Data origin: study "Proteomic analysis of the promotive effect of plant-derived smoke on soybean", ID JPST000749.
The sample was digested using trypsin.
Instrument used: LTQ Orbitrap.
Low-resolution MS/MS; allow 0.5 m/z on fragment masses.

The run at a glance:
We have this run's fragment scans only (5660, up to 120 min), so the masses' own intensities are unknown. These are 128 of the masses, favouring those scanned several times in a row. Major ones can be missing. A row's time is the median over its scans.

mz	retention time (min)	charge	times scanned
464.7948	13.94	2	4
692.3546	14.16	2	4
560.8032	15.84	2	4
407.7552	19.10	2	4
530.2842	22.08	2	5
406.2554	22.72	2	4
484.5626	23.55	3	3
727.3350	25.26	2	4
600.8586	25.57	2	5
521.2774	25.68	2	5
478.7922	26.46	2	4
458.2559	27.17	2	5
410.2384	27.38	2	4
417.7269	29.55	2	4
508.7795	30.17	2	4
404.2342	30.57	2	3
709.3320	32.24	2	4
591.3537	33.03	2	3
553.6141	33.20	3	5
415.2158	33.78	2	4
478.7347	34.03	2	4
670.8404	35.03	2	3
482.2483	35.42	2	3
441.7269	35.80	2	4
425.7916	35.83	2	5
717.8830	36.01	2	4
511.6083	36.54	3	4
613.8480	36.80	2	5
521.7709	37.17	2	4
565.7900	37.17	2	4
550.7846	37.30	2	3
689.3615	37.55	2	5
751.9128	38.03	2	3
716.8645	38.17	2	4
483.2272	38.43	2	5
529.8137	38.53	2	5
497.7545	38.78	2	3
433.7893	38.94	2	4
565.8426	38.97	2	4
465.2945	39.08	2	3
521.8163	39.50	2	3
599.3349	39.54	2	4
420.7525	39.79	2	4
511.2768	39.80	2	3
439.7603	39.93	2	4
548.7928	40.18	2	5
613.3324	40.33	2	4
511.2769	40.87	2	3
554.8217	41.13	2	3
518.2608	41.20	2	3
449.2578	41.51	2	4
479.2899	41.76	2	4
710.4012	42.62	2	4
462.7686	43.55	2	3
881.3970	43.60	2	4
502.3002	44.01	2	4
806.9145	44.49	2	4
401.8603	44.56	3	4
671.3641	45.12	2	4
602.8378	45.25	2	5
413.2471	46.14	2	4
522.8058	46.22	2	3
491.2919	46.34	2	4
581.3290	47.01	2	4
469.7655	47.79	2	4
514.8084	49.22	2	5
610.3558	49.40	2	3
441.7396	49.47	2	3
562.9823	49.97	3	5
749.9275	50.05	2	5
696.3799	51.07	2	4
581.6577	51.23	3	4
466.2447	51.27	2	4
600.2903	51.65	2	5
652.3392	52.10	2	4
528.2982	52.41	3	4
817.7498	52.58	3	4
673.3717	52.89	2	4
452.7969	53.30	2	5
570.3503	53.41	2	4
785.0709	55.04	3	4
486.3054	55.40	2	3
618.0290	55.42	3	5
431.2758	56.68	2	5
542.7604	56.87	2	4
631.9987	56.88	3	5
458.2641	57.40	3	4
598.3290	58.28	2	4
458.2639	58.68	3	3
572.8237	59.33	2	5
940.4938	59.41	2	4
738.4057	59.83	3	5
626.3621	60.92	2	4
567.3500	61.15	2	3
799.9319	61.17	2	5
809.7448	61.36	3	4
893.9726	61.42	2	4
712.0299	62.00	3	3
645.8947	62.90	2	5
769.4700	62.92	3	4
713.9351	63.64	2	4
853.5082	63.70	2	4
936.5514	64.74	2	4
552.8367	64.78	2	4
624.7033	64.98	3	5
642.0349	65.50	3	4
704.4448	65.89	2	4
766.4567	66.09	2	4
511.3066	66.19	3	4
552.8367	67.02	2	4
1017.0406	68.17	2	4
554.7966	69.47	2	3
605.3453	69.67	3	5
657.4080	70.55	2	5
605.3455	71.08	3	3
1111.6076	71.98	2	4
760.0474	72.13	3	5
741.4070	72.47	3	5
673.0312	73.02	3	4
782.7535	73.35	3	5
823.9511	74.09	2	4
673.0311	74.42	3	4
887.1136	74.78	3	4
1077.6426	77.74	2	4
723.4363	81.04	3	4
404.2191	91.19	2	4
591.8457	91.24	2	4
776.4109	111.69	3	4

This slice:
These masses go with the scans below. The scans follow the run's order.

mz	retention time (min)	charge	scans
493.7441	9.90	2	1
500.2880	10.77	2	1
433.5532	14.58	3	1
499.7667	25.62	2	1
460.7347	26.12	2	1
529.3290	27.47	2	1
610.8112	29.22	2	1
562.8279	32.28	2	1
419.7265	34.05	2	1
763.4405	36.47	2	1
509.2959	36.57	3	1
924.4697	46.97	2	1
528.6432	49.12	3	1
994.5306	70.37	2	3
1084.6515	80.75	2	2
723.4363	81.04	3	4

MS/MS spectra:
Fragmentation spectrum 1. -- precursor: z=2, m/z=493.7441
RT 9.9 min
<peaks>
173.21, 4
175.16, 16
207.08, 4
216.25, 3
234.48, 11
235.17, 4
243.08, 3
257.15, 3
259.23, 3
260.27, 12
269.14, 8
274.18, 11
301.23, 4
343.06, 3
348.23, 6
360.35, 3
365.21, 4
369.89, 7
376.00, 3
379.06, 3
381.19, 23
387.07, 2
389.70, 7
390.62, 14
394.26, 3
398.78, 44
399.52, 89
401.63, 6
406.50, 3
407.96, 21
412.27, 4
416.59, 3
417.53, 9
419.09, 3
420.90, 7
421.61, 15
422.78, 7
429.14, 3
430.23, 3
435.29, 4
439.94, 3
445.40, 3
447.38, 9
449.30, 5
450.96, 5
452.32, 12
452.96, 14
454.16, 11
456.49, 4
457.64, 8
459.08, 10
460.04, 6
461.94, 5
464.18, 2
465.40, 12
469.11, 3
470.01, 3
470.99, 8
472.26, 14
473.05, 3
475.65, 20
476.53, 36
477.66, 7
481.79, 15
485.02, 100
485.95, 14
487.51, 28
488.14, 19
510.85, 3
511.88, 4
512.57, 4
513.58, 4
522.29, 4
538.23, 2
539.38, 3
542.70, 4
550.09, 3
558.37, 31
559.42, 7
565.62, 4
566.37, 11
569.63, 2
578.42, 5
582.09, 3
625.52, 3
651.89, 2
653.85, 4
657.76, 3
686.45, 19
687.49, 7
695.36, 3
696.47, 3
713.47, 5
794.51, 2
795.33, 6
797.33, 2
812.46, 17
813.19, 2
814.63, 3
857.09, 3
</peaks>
Peptide: GDQQHFVR - 90%
Interpreted peaks: 173.21 -> b2; 175.16 -> y1; 274.18 -> y2; 301.23 -> b3; 407.96 -> y6++; 429.14 -> b4; 465.40 -> y7++; 485.02 -> precursor-H2O++; 558.37 -> y4; 559.42 -> y4 13C; 566.37 -> b5; 686.45 -> y5; 687.49 -> y5 13C; 695.36 -> b6-H2O; 794.51 -> b7-H2O; 812.46 -> b7

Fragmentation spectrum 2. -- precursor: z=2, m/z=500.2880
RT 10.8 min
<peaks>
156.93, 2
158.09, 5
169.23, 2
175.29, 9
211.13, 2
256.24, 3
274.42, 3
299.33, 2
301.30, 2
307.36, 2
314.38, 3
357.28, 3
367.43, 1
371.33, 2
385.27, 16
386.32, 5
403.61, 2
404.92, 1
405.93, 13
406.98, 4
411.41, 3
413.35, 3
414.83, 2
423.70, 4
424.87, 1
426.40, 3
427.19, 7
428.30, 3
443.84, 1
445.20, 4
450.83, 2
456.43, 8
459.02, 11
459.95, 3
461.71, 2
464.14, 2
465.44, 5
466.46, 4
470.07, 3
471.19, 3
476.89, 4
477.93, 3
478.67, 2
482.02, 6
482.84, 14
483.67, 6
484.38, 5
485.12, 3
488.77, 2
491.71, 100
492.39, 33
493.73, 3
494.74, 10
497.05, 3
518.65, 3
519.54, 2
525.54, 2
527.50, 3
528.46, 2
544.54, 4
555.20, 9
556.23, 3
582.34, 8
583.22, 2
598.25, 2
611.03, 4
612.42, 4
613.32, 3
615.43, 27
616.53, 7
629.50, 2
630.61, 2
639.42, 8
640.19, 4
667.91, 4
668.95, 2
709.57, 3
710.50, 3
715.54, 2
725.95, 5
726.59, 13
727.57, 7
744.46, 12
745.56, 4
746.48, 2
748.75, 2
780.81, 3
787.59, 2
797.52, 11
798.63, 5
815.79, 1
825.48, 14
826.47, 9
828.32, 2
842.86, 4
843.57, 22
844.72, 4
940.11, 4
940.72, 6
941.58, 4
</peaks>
Peptide: RVEAVGNVR - 99%
Interpreted peaks: 175.29 -> y1; 357.28 -> a3; 385.27 -> b3; 386.32 -> b3 13C; 456.43 -> b4; 491.71 -> precursor-H2O++; 612.42 -> b6; 615.43 -> y6; 616.53 -> y6 13C; 726.59 -> b7; 727.57 -> b7 13C; 744.46 -> y7; 745.56 -> y7 13C; 797.52 -> a8; 825.48 -> b8; 843.57 -> y8; 844.72 -> y8 13C

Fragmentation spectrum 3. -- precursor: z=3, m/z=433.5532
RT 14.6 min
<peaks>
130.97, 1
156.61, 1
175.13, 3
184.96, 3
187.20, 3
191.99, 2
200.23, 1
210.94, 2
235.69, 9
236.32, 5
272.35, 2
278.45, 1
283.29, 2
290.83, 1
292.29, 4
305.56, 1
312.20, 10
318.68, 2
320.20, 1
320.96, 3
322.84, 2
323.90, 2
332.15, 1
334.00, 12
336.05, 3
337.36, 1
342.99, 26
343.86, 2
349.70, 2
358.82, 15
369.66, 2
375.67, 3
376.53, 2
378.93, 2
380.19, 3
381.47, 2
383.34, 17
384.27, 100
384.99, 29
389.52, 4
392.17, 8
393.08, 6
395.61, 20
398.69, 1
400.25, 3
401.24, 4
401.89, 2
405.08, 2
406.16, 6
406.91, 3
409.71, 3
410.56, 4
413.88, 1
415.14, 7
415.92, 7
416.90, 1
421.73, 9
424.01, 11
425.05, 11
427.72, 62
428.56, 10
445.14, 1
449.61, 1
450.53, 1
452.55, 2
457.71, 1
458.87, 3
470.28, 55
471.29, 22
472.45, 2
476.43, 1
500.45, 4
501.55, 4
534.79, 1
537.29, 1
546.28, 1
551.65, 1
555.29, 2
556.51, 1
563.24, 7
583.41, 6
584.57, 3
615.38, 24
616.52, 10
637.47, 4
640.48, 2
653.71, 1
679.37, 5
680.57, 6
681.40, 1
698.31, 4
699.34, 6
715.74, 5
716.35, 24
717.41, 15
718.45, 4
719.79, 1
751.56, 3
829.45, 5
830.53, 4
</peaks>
Peptide: DRVEDTLSAHR - 99%
Interpreted peaks: 175.13 -> y1; 235.69 -> y4++; 292.29 -> y5++; 312.20 -> y2; 342.99 -> y6++; 358.82 -> b6++; 383.34 -> y3; 395.61 -> y10+++; 400.25 -> y7++; 427.72 -> precursor-H2O+++; 458.87 -> b8++; 470.28 -> y4; 471.29 -> y4 13C; 615.38 -> b5; 616.52 -> b5 13C; 698.31 -> b6-H2O; 699.34 -> b6-NH3; 716.35 -> b6; 717.41 -> b6 13C; 829.45 -> b7

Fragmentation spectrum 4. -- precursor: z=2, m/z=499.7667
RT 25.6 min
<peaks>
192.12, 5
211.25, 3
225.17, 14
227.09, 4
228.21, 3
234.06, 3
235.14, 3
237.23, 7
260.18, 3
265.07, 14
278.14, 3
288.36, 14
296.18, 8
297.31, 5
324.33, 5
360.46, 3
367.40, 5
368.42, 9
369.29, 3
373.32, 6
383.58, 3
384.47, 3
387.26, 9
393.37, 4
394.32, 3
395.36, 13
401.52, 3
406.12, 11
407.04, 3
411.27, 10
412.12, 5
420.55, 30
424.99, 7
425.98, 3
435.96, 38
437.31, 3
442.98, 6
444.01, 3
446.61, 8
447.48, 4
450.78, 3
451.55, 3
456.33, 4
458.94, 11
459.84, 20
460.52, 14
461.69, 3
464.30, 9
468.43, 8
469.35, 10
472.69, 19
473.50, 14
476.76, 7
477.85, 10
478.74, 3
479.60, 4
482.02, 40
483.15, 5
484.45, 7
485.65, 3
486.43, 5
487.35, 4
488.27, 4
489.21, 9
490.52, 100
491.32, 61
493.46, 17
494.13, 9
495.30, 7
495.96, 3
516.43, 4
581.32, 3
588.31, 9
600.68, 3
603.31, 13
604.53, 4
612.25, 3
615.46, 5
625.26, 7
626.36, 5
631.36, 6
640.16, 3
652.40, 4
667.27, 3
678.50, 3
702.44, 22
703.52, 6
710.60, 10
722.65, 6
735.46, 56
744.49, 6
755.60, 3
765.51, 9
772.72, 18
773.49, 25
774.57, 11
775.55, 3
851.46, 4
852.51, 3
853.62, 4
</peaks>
Peptide: AGPAADDILR - 90%
Interpreted peaks: 288.36 -> y2; 368.42 -> b5; 387.26 -> y7++; 435.96 -> y8++; 464.30 -> y9++; 490.52 -> precursor-H2O++; 516.43 -> y4; 631.36 -> y5; 702.44 -> y6; 703.52 -> y6 13C; 773.49 -> y7; 774.57 -> y7 13C

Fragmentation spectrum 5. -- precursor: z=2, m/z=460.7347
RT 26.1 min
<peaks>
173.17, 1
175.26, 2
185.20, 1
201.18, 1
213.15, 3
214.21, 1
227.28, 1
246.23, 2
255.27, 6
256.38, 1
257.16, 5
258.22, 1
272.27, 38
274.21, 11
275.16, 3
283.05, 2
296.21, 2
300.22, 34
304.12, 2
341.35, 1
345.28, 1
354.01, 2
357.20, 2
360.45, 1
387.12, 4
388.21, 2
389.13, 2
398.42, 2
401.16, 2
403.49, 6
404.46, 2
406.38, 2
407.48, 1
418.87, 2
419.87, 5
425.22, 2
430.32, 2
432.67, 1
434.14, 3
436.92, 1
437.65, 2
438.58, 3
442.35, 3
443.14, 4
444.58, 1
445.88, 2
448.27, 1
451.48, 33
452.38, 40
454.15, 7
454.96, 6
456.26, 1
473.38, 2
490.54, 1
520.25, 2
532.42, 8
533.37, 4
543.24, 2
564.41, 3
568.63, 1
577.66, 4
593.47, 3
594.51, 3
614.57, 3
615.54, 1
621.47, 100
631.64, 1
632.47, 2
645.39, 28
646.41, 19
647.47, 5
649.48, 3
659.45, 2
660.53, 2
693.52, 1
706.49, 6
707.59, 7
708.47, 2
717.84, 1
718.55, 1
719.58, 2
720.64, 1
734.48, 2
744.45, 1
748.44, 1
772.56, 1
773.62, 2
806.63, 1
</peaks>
Peptide: WIGYEPR - 95%
Interpreted peaks: 255.27 -> y2-NH3; 272.27 -> y2 or a2; 300.22 -> b2; 451.48 -> precursor-H2O++; 520.25 -> b4; 564.41 -> y4; 621.47 -> y5; 649.48 -> b5

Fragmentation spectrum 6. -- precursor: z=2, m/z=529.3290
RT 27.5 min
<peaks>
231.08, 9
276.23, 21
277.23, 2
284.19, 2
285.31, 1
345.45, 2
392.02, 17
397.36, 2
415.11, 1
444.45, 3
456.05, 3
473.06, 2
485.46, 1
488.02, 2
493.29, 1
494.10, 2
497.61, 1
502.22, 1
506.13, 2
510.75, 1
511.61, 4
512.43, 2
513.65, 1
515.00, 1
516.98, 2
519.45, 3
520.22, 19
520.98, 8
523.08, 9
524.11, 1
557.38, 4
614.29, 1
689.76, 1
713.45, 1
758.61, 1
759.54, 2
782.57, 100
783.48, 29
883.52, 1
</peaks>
Peptide: FKPQLVAVR - 99%
Interpreted peaks: 276.23 -> b2; 392.02 -> y7++; 444.45 -> y4; 456.05 -> y8++; 520.22 -> precursor-H2O++; 557.38 -> y5; 782.57 -> y7; 783.48 -> y7 13C

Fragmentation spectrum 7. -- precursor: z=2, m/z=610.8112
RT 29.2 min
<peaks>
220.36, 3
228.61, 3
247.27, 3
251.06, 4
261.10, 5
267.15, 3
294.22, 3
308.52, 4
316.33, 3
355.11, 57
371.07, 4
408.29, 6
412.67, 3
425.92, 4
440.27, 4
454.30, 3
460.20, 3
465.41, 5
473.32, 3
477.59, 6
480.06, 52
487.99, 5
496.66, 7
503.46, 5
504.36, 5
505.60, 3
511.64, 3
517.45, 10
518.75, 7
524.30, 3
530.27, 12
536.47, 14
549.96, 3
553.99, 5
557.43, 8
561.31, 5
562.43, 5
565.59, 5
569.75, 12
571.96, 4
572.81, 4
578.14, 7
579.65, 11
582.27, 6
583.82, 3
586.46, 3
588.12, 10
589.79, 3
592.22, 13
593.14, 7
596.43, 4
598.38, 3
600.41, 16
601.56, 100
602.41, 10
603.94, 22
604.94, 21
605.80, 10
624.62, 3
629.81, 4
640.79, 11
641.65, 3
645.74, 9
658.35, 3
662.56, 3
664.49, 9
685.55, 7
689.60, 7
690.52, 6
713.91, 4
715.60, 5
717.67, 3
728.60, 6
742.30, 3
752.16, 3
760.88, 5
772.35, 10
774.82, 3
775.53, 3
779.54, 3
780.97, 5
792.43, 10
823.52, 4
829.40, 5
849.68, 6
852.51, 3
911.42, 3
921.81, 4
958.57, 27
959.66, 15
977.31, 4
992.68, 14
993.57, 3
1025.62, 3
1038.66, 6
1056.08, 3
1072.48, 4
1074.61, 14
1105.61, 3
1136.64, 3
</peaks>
Peptide: LDAEQQELFK - 99%
Interpreted peaks: 294.22 -> y2; 536.47 -> y4; 557.43 -> b5; 601.56 -> precursor-H2O++; 664.49 -> y5; 775.53 -> y6-NH3; 792.43 -> y6; 992.68 -> y8; 993.57 -> y8 13C; 1074.61 -> b9

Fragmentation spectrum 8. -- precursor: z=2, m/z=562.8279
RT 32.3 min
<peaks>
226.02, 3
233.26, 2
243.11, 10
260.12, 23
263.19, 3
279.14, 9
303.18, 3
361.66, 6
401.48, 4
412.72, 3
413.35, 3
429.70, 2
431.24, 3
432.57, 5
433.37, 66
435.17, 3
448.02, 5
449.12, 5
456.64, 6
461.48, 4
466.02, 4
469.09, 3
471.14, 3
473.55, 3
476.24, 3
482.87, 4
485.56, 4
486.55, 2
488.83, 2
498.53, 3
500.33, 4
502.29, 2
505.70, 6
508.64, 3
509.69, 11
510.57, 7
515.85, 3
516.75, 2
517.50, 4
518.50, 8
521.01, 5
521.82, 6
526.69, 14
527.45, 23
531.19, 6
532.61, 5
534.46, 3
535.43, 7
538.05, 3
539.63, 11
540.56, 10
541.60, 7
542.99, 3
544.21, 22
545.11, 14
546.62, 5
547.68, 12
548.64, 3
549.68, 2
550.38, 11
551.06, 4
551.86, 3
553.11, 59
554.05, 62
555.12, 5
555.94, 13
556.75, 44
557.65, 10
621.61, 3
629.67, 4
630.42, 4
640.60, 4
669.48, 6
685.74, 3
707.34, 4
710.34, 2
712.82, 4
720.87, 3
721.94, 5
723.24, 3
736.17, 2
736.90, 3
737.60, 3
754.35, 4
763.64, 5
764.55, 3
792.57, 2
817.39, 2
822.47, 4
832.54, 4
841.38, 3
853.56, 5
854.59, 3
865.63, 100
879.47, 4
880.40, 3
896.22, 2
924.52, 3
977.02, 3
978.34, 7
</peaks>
Peptide: VC(cam)PQALPVIK - 85%
Interpreted peaks: 243.11 -> y2-NH3 or b2-NH3; 260.12 -> b2 or y2; 433.37 -> y8++; 554.05 -> precursor-H2O++; 669.48 -> b6; 865.63 -> y8

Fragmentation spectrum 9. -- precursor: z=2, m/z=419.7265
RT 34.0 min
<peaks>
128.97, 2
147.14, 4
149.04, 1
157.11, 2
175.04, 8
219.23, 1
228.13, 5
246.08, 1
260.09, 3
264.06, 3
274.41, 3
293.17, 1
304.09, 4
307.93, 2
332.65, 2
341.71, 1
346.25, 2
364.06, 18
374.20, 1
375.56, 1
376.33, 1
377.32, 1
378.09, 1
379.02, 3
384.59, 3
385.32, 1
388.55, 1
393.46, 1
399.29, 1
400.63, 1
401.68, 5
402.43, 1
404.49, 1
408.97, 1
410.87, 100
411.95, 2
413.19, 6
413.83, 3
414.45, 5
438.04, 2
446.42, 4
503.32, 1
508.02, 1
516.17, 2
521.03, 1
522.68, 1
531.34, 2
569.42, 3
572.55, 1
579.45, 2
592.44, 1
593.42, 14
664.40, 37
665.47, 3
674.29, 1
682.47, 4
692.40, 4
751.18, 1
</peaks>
Peptide: SSAFWLK - 99%
Interpreted peaks: 157.11 -> b2-H2O; 175.04 -> b2; 228.13 -> b3-H2O; 260.09 -> y2; 410.87 -> precursor-H2O++; 446.42 -> y3; 593.42 -> y4; 664.40 -> y5; 665.47 -> y5 13C; 692.40 -> b6

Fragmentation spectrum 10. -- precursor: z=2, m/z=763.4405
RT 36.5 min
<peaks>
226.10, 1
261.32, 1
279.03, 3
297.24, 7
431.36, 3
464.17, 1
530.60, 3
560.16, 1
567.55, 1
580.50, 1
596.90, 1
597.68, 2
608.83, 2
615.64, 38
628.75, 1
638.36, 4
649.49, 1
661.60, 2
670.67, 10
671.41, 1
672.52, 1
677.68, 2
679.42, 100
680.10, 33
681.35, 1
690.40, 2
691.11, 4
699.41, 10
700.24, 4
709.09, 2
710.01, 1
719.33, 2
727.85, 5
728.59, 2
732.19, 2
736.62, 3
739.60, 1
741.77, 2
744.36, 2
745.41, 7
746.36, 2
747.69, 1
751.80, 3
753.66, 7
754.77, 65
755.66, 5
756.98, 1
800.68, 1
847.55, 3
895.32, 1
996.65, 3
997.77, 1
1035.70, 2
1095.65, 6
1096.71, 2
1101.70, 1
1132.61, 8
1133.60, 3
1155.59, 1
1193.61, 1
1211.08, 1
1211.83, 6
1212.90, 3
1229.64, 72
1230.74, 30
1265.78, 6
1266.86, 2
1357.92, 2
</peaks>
Peptide: APKPPSTGLFVGLNK - 99%
Interpreted peaks: 297.24 -> b3; 431.36 -> y4; 615.64 -> y12++; 670.67 -> y13-H2O++; 679.42 -> b7; 736.62 -> b8; 754.77 -> precursor-H2O++; 847.55 -> y8; 996.65 -> b10; 997.77 -> b10 13C; 1095.65 -> b11; 1096.71 -> b11 13C; 1132.61 -> y11; 1133.60 -> y11 13C; 1211.83 -> y12-H2O; 1212.90 -> y12-H2O 13C; 1229.64 -> y12; 1230.74 -> y12 13C; 1265.78 -> b13; 1266.86 -> b13 13C; 1357.92 -> y13

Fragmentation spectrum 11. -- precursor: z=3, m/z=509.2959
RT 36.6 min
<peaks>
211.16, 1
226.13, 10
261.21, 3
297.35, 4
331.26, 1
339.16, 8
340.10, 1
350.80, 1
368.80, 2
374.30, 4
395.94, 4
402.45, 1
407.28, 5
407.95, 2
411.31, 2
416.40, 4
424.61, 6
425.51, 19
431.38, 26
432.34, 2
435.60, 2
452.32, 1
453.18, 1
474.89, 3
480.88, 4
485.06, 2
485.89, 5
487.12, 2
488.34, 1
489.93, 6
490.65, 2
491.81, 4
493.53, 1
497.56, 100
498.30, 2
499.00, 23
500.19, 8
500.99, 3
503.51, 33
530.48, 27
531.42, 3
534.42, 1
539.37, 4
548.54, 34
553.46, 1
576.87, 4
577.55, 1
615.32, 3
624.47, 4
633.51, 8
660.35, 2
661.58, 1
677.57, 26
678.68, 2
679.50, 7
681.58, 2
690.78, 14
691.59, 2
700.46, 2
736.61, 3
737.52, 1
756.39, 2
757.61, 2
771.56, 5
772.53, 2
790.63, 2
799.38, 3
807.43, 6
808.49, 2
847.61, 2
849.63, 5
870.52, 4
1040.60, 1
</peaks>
Same neutral mass as scan 10, at another charge and at about the same time. The peaks in common include that scan's b3, b8, y4 and y8.
Peptide: APKPPSTGLFVGLNK - 99%
Interpreted peaks: 261.21 -> y2; 297.35 -> b3; 339.16 -> y6++; 368.80 -> b8++; 374.30 -> y3; 395.94 -> y7++; 424.61 -> y8++; 425.51 -> b9++; 431.38 -> y4; 432.34 -> y4 13C; 474.89 -> y9++; 489.93 -> b10-H2O++; 499.00 -> b10++; 503.51 -> precursor-H2O+++; 530.48 -> y5; 531.42 -> y5 13C; 548.54 -> b11++; 576.87 -> b12++; 633.51 -> b13++; 677.57 -> y6; 678.68 -> y6 13C; 690.78 -> b14++; 736.61 -> b8; 737.52 -> b8 13C; 790.63 -> y7; 847.61 -> y8; 849.63 -> b9

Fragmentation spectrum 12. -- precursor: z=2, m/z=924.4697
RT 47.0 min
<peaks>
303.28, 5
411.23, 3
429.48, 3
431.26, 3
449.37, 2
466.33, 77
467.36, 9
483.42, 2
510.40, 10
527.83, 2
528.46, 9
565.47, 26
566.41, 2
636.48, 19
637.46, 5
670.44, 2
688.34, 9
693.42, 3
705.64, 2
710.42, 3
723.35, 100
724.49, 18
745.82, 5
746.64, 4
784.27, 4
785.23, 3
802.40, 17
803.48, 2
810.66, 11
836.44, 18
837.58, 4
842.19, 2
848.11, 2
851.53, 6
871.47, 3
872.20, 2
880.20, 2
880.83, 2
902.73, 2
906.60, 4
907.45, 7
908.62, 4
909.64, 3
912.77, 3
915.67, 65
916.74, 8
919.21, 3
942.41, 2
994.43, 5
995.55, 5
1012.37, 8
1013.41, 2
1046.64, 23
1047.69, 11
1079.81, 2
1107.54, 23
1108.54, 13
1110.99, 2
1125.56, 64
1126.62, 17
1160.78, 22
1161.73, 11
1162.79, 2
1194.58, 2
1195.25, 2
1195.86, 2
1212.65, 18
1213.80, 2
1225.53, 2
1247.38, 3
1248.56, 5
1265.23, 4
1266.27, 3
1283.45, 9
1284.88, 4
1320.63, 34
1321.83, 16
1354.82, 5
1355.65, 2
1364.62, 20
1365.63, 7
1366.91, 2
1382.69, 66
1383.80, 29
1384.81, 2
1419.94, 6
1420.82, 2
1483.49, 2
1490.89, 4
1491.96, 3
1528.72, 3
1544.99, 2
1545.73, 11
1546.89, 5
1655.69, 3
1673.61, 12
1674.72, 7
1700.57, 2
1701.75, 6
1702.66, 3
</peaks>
Peptide: EVEAVC(cam)NPIISAVYQR - 99%
Interpreted peaks: 303.28 -> y2; 411.23 -> b4-H2O; 466.33 -> y3; 467.36 -> y3 13C; 510.40 -> b5-H2O; 528.46 -> b5; 565.47 -> y4; 566.41 -> y4 13C; 636.48 -> y5; 637.46 -> y5 13C; 670.44 -> b6-H2O; 688.34 -> b6; 710.42 -> y12++; 723.35 -> y6; 724.49 -> y6 13C; 784.27 -> b7-H2O; 802.40 -> b7; 803.48 -> b7 13C; 810.66 -> y14++; 836.44 -> y7; 837.58 -> y7 13C; 871.47 -> a8; 915.67 -> precursor-H2O++; 994.43 -> b9-H2O; 1012.37 -> b9; 1013.41 -> b9 13C; 1046.64 -> y9; 1047.69 -> y9 13C; 1107.54 -> b10-H2O; 1125.56 -> b10; 1126.62 -> b10 13C; 1160.78 -> y10; 1161.73 -> y10 13C; 1194.58 -> b11-H2O; 1212.65 -> b11; 1213.80 -> b11 13C; 1320.63 -> y11; 1354.82 -> a13; 1364.62 -> b13-H2O; 1382.69 -> b13; 1383.80 -> b13 13C; 1490.89 -> y13; 1491.96 -> y13 13C; 1528.72 -> b14-NH3; 1545.73 -> b14; 1546.89 -> b14 13C

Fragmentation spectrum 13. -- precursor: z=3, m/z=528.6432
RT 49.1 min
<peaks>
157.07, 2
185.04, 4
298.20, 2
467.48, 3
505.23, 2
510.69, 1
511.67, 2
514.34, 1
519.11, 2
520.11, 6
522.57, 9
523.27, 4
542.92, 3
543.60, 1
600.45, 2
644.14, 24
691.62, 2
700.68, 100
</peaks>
Peptide: no reliable match

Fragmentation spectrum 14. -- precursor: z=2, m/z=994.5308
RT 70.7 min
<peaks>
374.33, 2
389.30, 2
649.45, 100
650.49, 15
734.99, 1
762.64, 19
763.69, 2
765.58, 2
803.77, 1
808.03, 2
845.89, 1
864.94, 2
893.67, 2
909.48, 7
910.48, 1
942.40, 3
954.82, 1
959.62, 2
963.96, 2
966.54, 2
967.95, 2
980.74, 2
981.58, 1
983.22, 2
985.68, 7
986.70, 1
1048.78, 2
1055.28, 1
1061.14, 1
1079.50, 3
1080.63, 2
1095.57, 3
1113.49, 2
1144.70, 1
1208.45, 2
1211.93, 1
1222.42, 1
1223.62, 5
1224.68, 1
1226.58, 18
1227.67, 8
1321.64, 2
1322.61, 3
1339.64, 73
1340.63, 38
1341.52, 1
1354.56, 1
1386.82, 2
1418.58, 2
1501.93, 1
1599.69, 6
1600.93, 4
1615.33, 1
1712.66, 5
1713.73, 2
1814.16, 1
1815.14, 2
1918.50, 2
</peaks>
Peptide: LFILDYQDAFIPYLTR - 99%
Interpreted peaks: 649.45 -> y5; 650.49 -> y5 13C; 762.64 -> y6; 763.69 -> y6 13C; 909.48 -> y7; 910.48 -> y7 13C; 985.68 -> precursor-H2O++; 1079.50 -> b9; 1080.63 -> b9 13C; 1095.57 -> y9; 1208.45 -> b10-H2O; 1223.62 -> y10; 1224.68 -> y10 13C; 1226.58 -> b10; 1227.67 -> b10 13C; 1322.61 -> b11-NH3; 1339.64 -> b11; 1340.63 -> b11 13C; 1599.69 -> b13; 1712.66 -> b14; 1713.73 -> b14 13C

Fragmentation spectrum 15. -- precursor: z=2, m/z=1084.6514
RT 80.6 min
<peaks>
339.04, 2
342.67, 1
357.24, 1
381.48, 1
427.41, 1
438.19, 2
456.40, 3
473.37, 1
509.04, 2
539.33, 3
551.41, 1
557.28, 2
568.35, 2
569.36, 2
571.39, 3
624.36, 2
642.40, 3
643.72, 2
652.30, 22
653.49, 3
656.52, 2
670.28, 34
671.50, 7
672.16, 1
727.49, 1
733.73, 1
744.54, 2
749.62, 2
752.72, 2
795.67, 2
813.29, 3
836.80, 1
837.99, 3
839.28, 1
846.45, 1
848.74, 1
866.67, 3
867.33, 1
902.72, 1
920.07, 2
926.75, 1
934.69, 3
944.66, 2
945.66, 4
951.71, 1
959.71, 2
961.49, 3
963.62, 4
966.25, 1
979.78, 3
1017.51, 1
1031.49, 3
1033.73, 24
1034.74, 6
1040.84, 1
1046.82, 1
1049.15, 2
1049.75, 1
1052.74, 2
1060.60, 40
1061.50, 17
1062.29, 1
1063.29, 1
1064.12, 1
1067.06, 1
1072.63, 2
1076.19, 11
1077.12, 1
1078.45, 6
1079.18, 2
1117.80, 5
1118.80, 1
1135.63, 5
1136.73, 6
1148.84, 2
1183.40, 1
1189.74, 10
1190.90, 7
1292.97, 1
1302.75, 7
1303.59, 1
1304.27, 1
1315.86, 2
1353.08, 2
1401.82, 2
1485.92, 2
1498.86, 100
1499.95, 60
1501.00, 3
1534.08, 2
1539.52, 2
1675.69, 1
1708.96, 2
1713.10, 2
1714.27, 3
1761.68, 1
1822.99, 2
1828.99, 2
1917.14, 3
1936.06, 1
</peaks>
Peptide: ALGVDTIPVLVGPVTYLLLSK - 99%
Interpreted peaks: 456.40 -> b5; 539.33 -> b6-H2O; 642.40 -> a7; 652.30 -> b7-H2O; 653.49 -> b7-H2O 13C; 670.28 -> b7; 866.67 -> b9; 961.49 -> b10-H2O; 979.78 -> b10; 1033.73 -> y9; 1034.74 -> y9 13C; 1060.60 -> b11-H2O; 1061.50 -> b11-H2O 13C; 1078.45 -> b11; 1117.80 -> b12-H2O; 1118.80 -> b12-H2O 13C; 1135.63 -> b12; 1189.74 -> y11; 1190.90 -> y11 13C; 1302.75 -> y12; 1303.59 -> y12 13C; 1498.86 -> y14; 1499.95 -> y14 13C; 1917.14 -> b19-H2O

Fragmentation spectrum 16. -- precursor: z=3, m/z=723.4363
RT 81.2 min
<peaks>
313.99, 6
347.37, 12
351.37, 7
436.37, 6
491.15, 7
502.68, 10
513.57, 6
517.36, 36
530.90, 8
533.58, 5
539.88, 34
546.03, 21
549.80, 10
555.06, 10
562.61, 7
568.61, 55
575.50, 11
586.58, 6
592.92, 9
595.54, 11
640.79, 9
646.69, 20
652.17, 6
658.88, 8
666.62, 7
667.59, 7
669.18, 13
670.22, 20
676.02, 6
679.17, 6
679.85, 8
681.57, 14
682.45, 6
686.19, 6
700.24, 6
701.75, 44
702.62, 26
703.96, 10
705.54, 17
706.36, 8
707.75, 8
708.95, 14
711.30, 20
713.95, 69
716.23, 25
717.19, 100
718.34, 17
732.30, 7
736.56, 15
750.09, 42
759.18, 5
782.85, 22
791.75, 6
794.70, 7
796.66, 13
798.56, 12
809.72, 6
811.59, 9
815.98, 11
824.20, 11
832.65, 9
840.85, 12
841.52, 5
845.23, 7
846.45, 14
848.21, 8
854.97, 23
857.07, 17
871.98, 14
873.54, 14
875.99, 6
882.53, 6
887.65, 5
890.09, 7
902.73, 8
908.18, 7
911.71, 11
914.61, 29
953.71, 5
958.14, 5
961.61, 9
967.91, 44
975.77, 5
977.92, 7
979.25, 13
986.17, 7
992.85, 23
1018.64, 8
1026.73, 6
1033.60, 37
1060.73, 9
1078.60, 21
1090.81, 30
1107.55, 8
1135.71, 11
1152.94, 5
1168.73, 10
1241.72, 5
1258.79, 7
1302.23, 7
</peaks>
Peptide: no reliable match

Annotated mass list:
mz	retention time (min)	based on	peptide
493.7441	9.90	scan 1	GDQQHFVR
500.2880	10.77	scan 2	RVEAVGNVR
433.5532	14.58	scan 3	DRVEDTLSAHR
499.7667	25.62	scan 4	AGPAADDILR
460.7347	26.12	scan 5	WIGYEPR
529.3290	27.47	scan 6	FKPQLVAVR
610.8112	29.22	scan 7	LDAEQQELFK
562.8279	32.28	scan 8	VC(cam)PQALPVIK
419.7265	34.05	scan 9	SSAFWLK
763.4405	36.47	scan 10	APKPPSTGLFVGLNK
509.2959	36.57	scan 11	APKPPSTGLFVGLNK
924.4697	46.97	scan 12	EVEAVC(cam)NPIISAVYQR
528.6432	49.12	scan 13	no label
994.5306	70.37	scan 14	LFILDYQDAFIPYLTR
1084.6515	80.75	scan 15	ALGVDTIPVLVGPVTYLLLSK
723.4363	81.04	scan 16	no label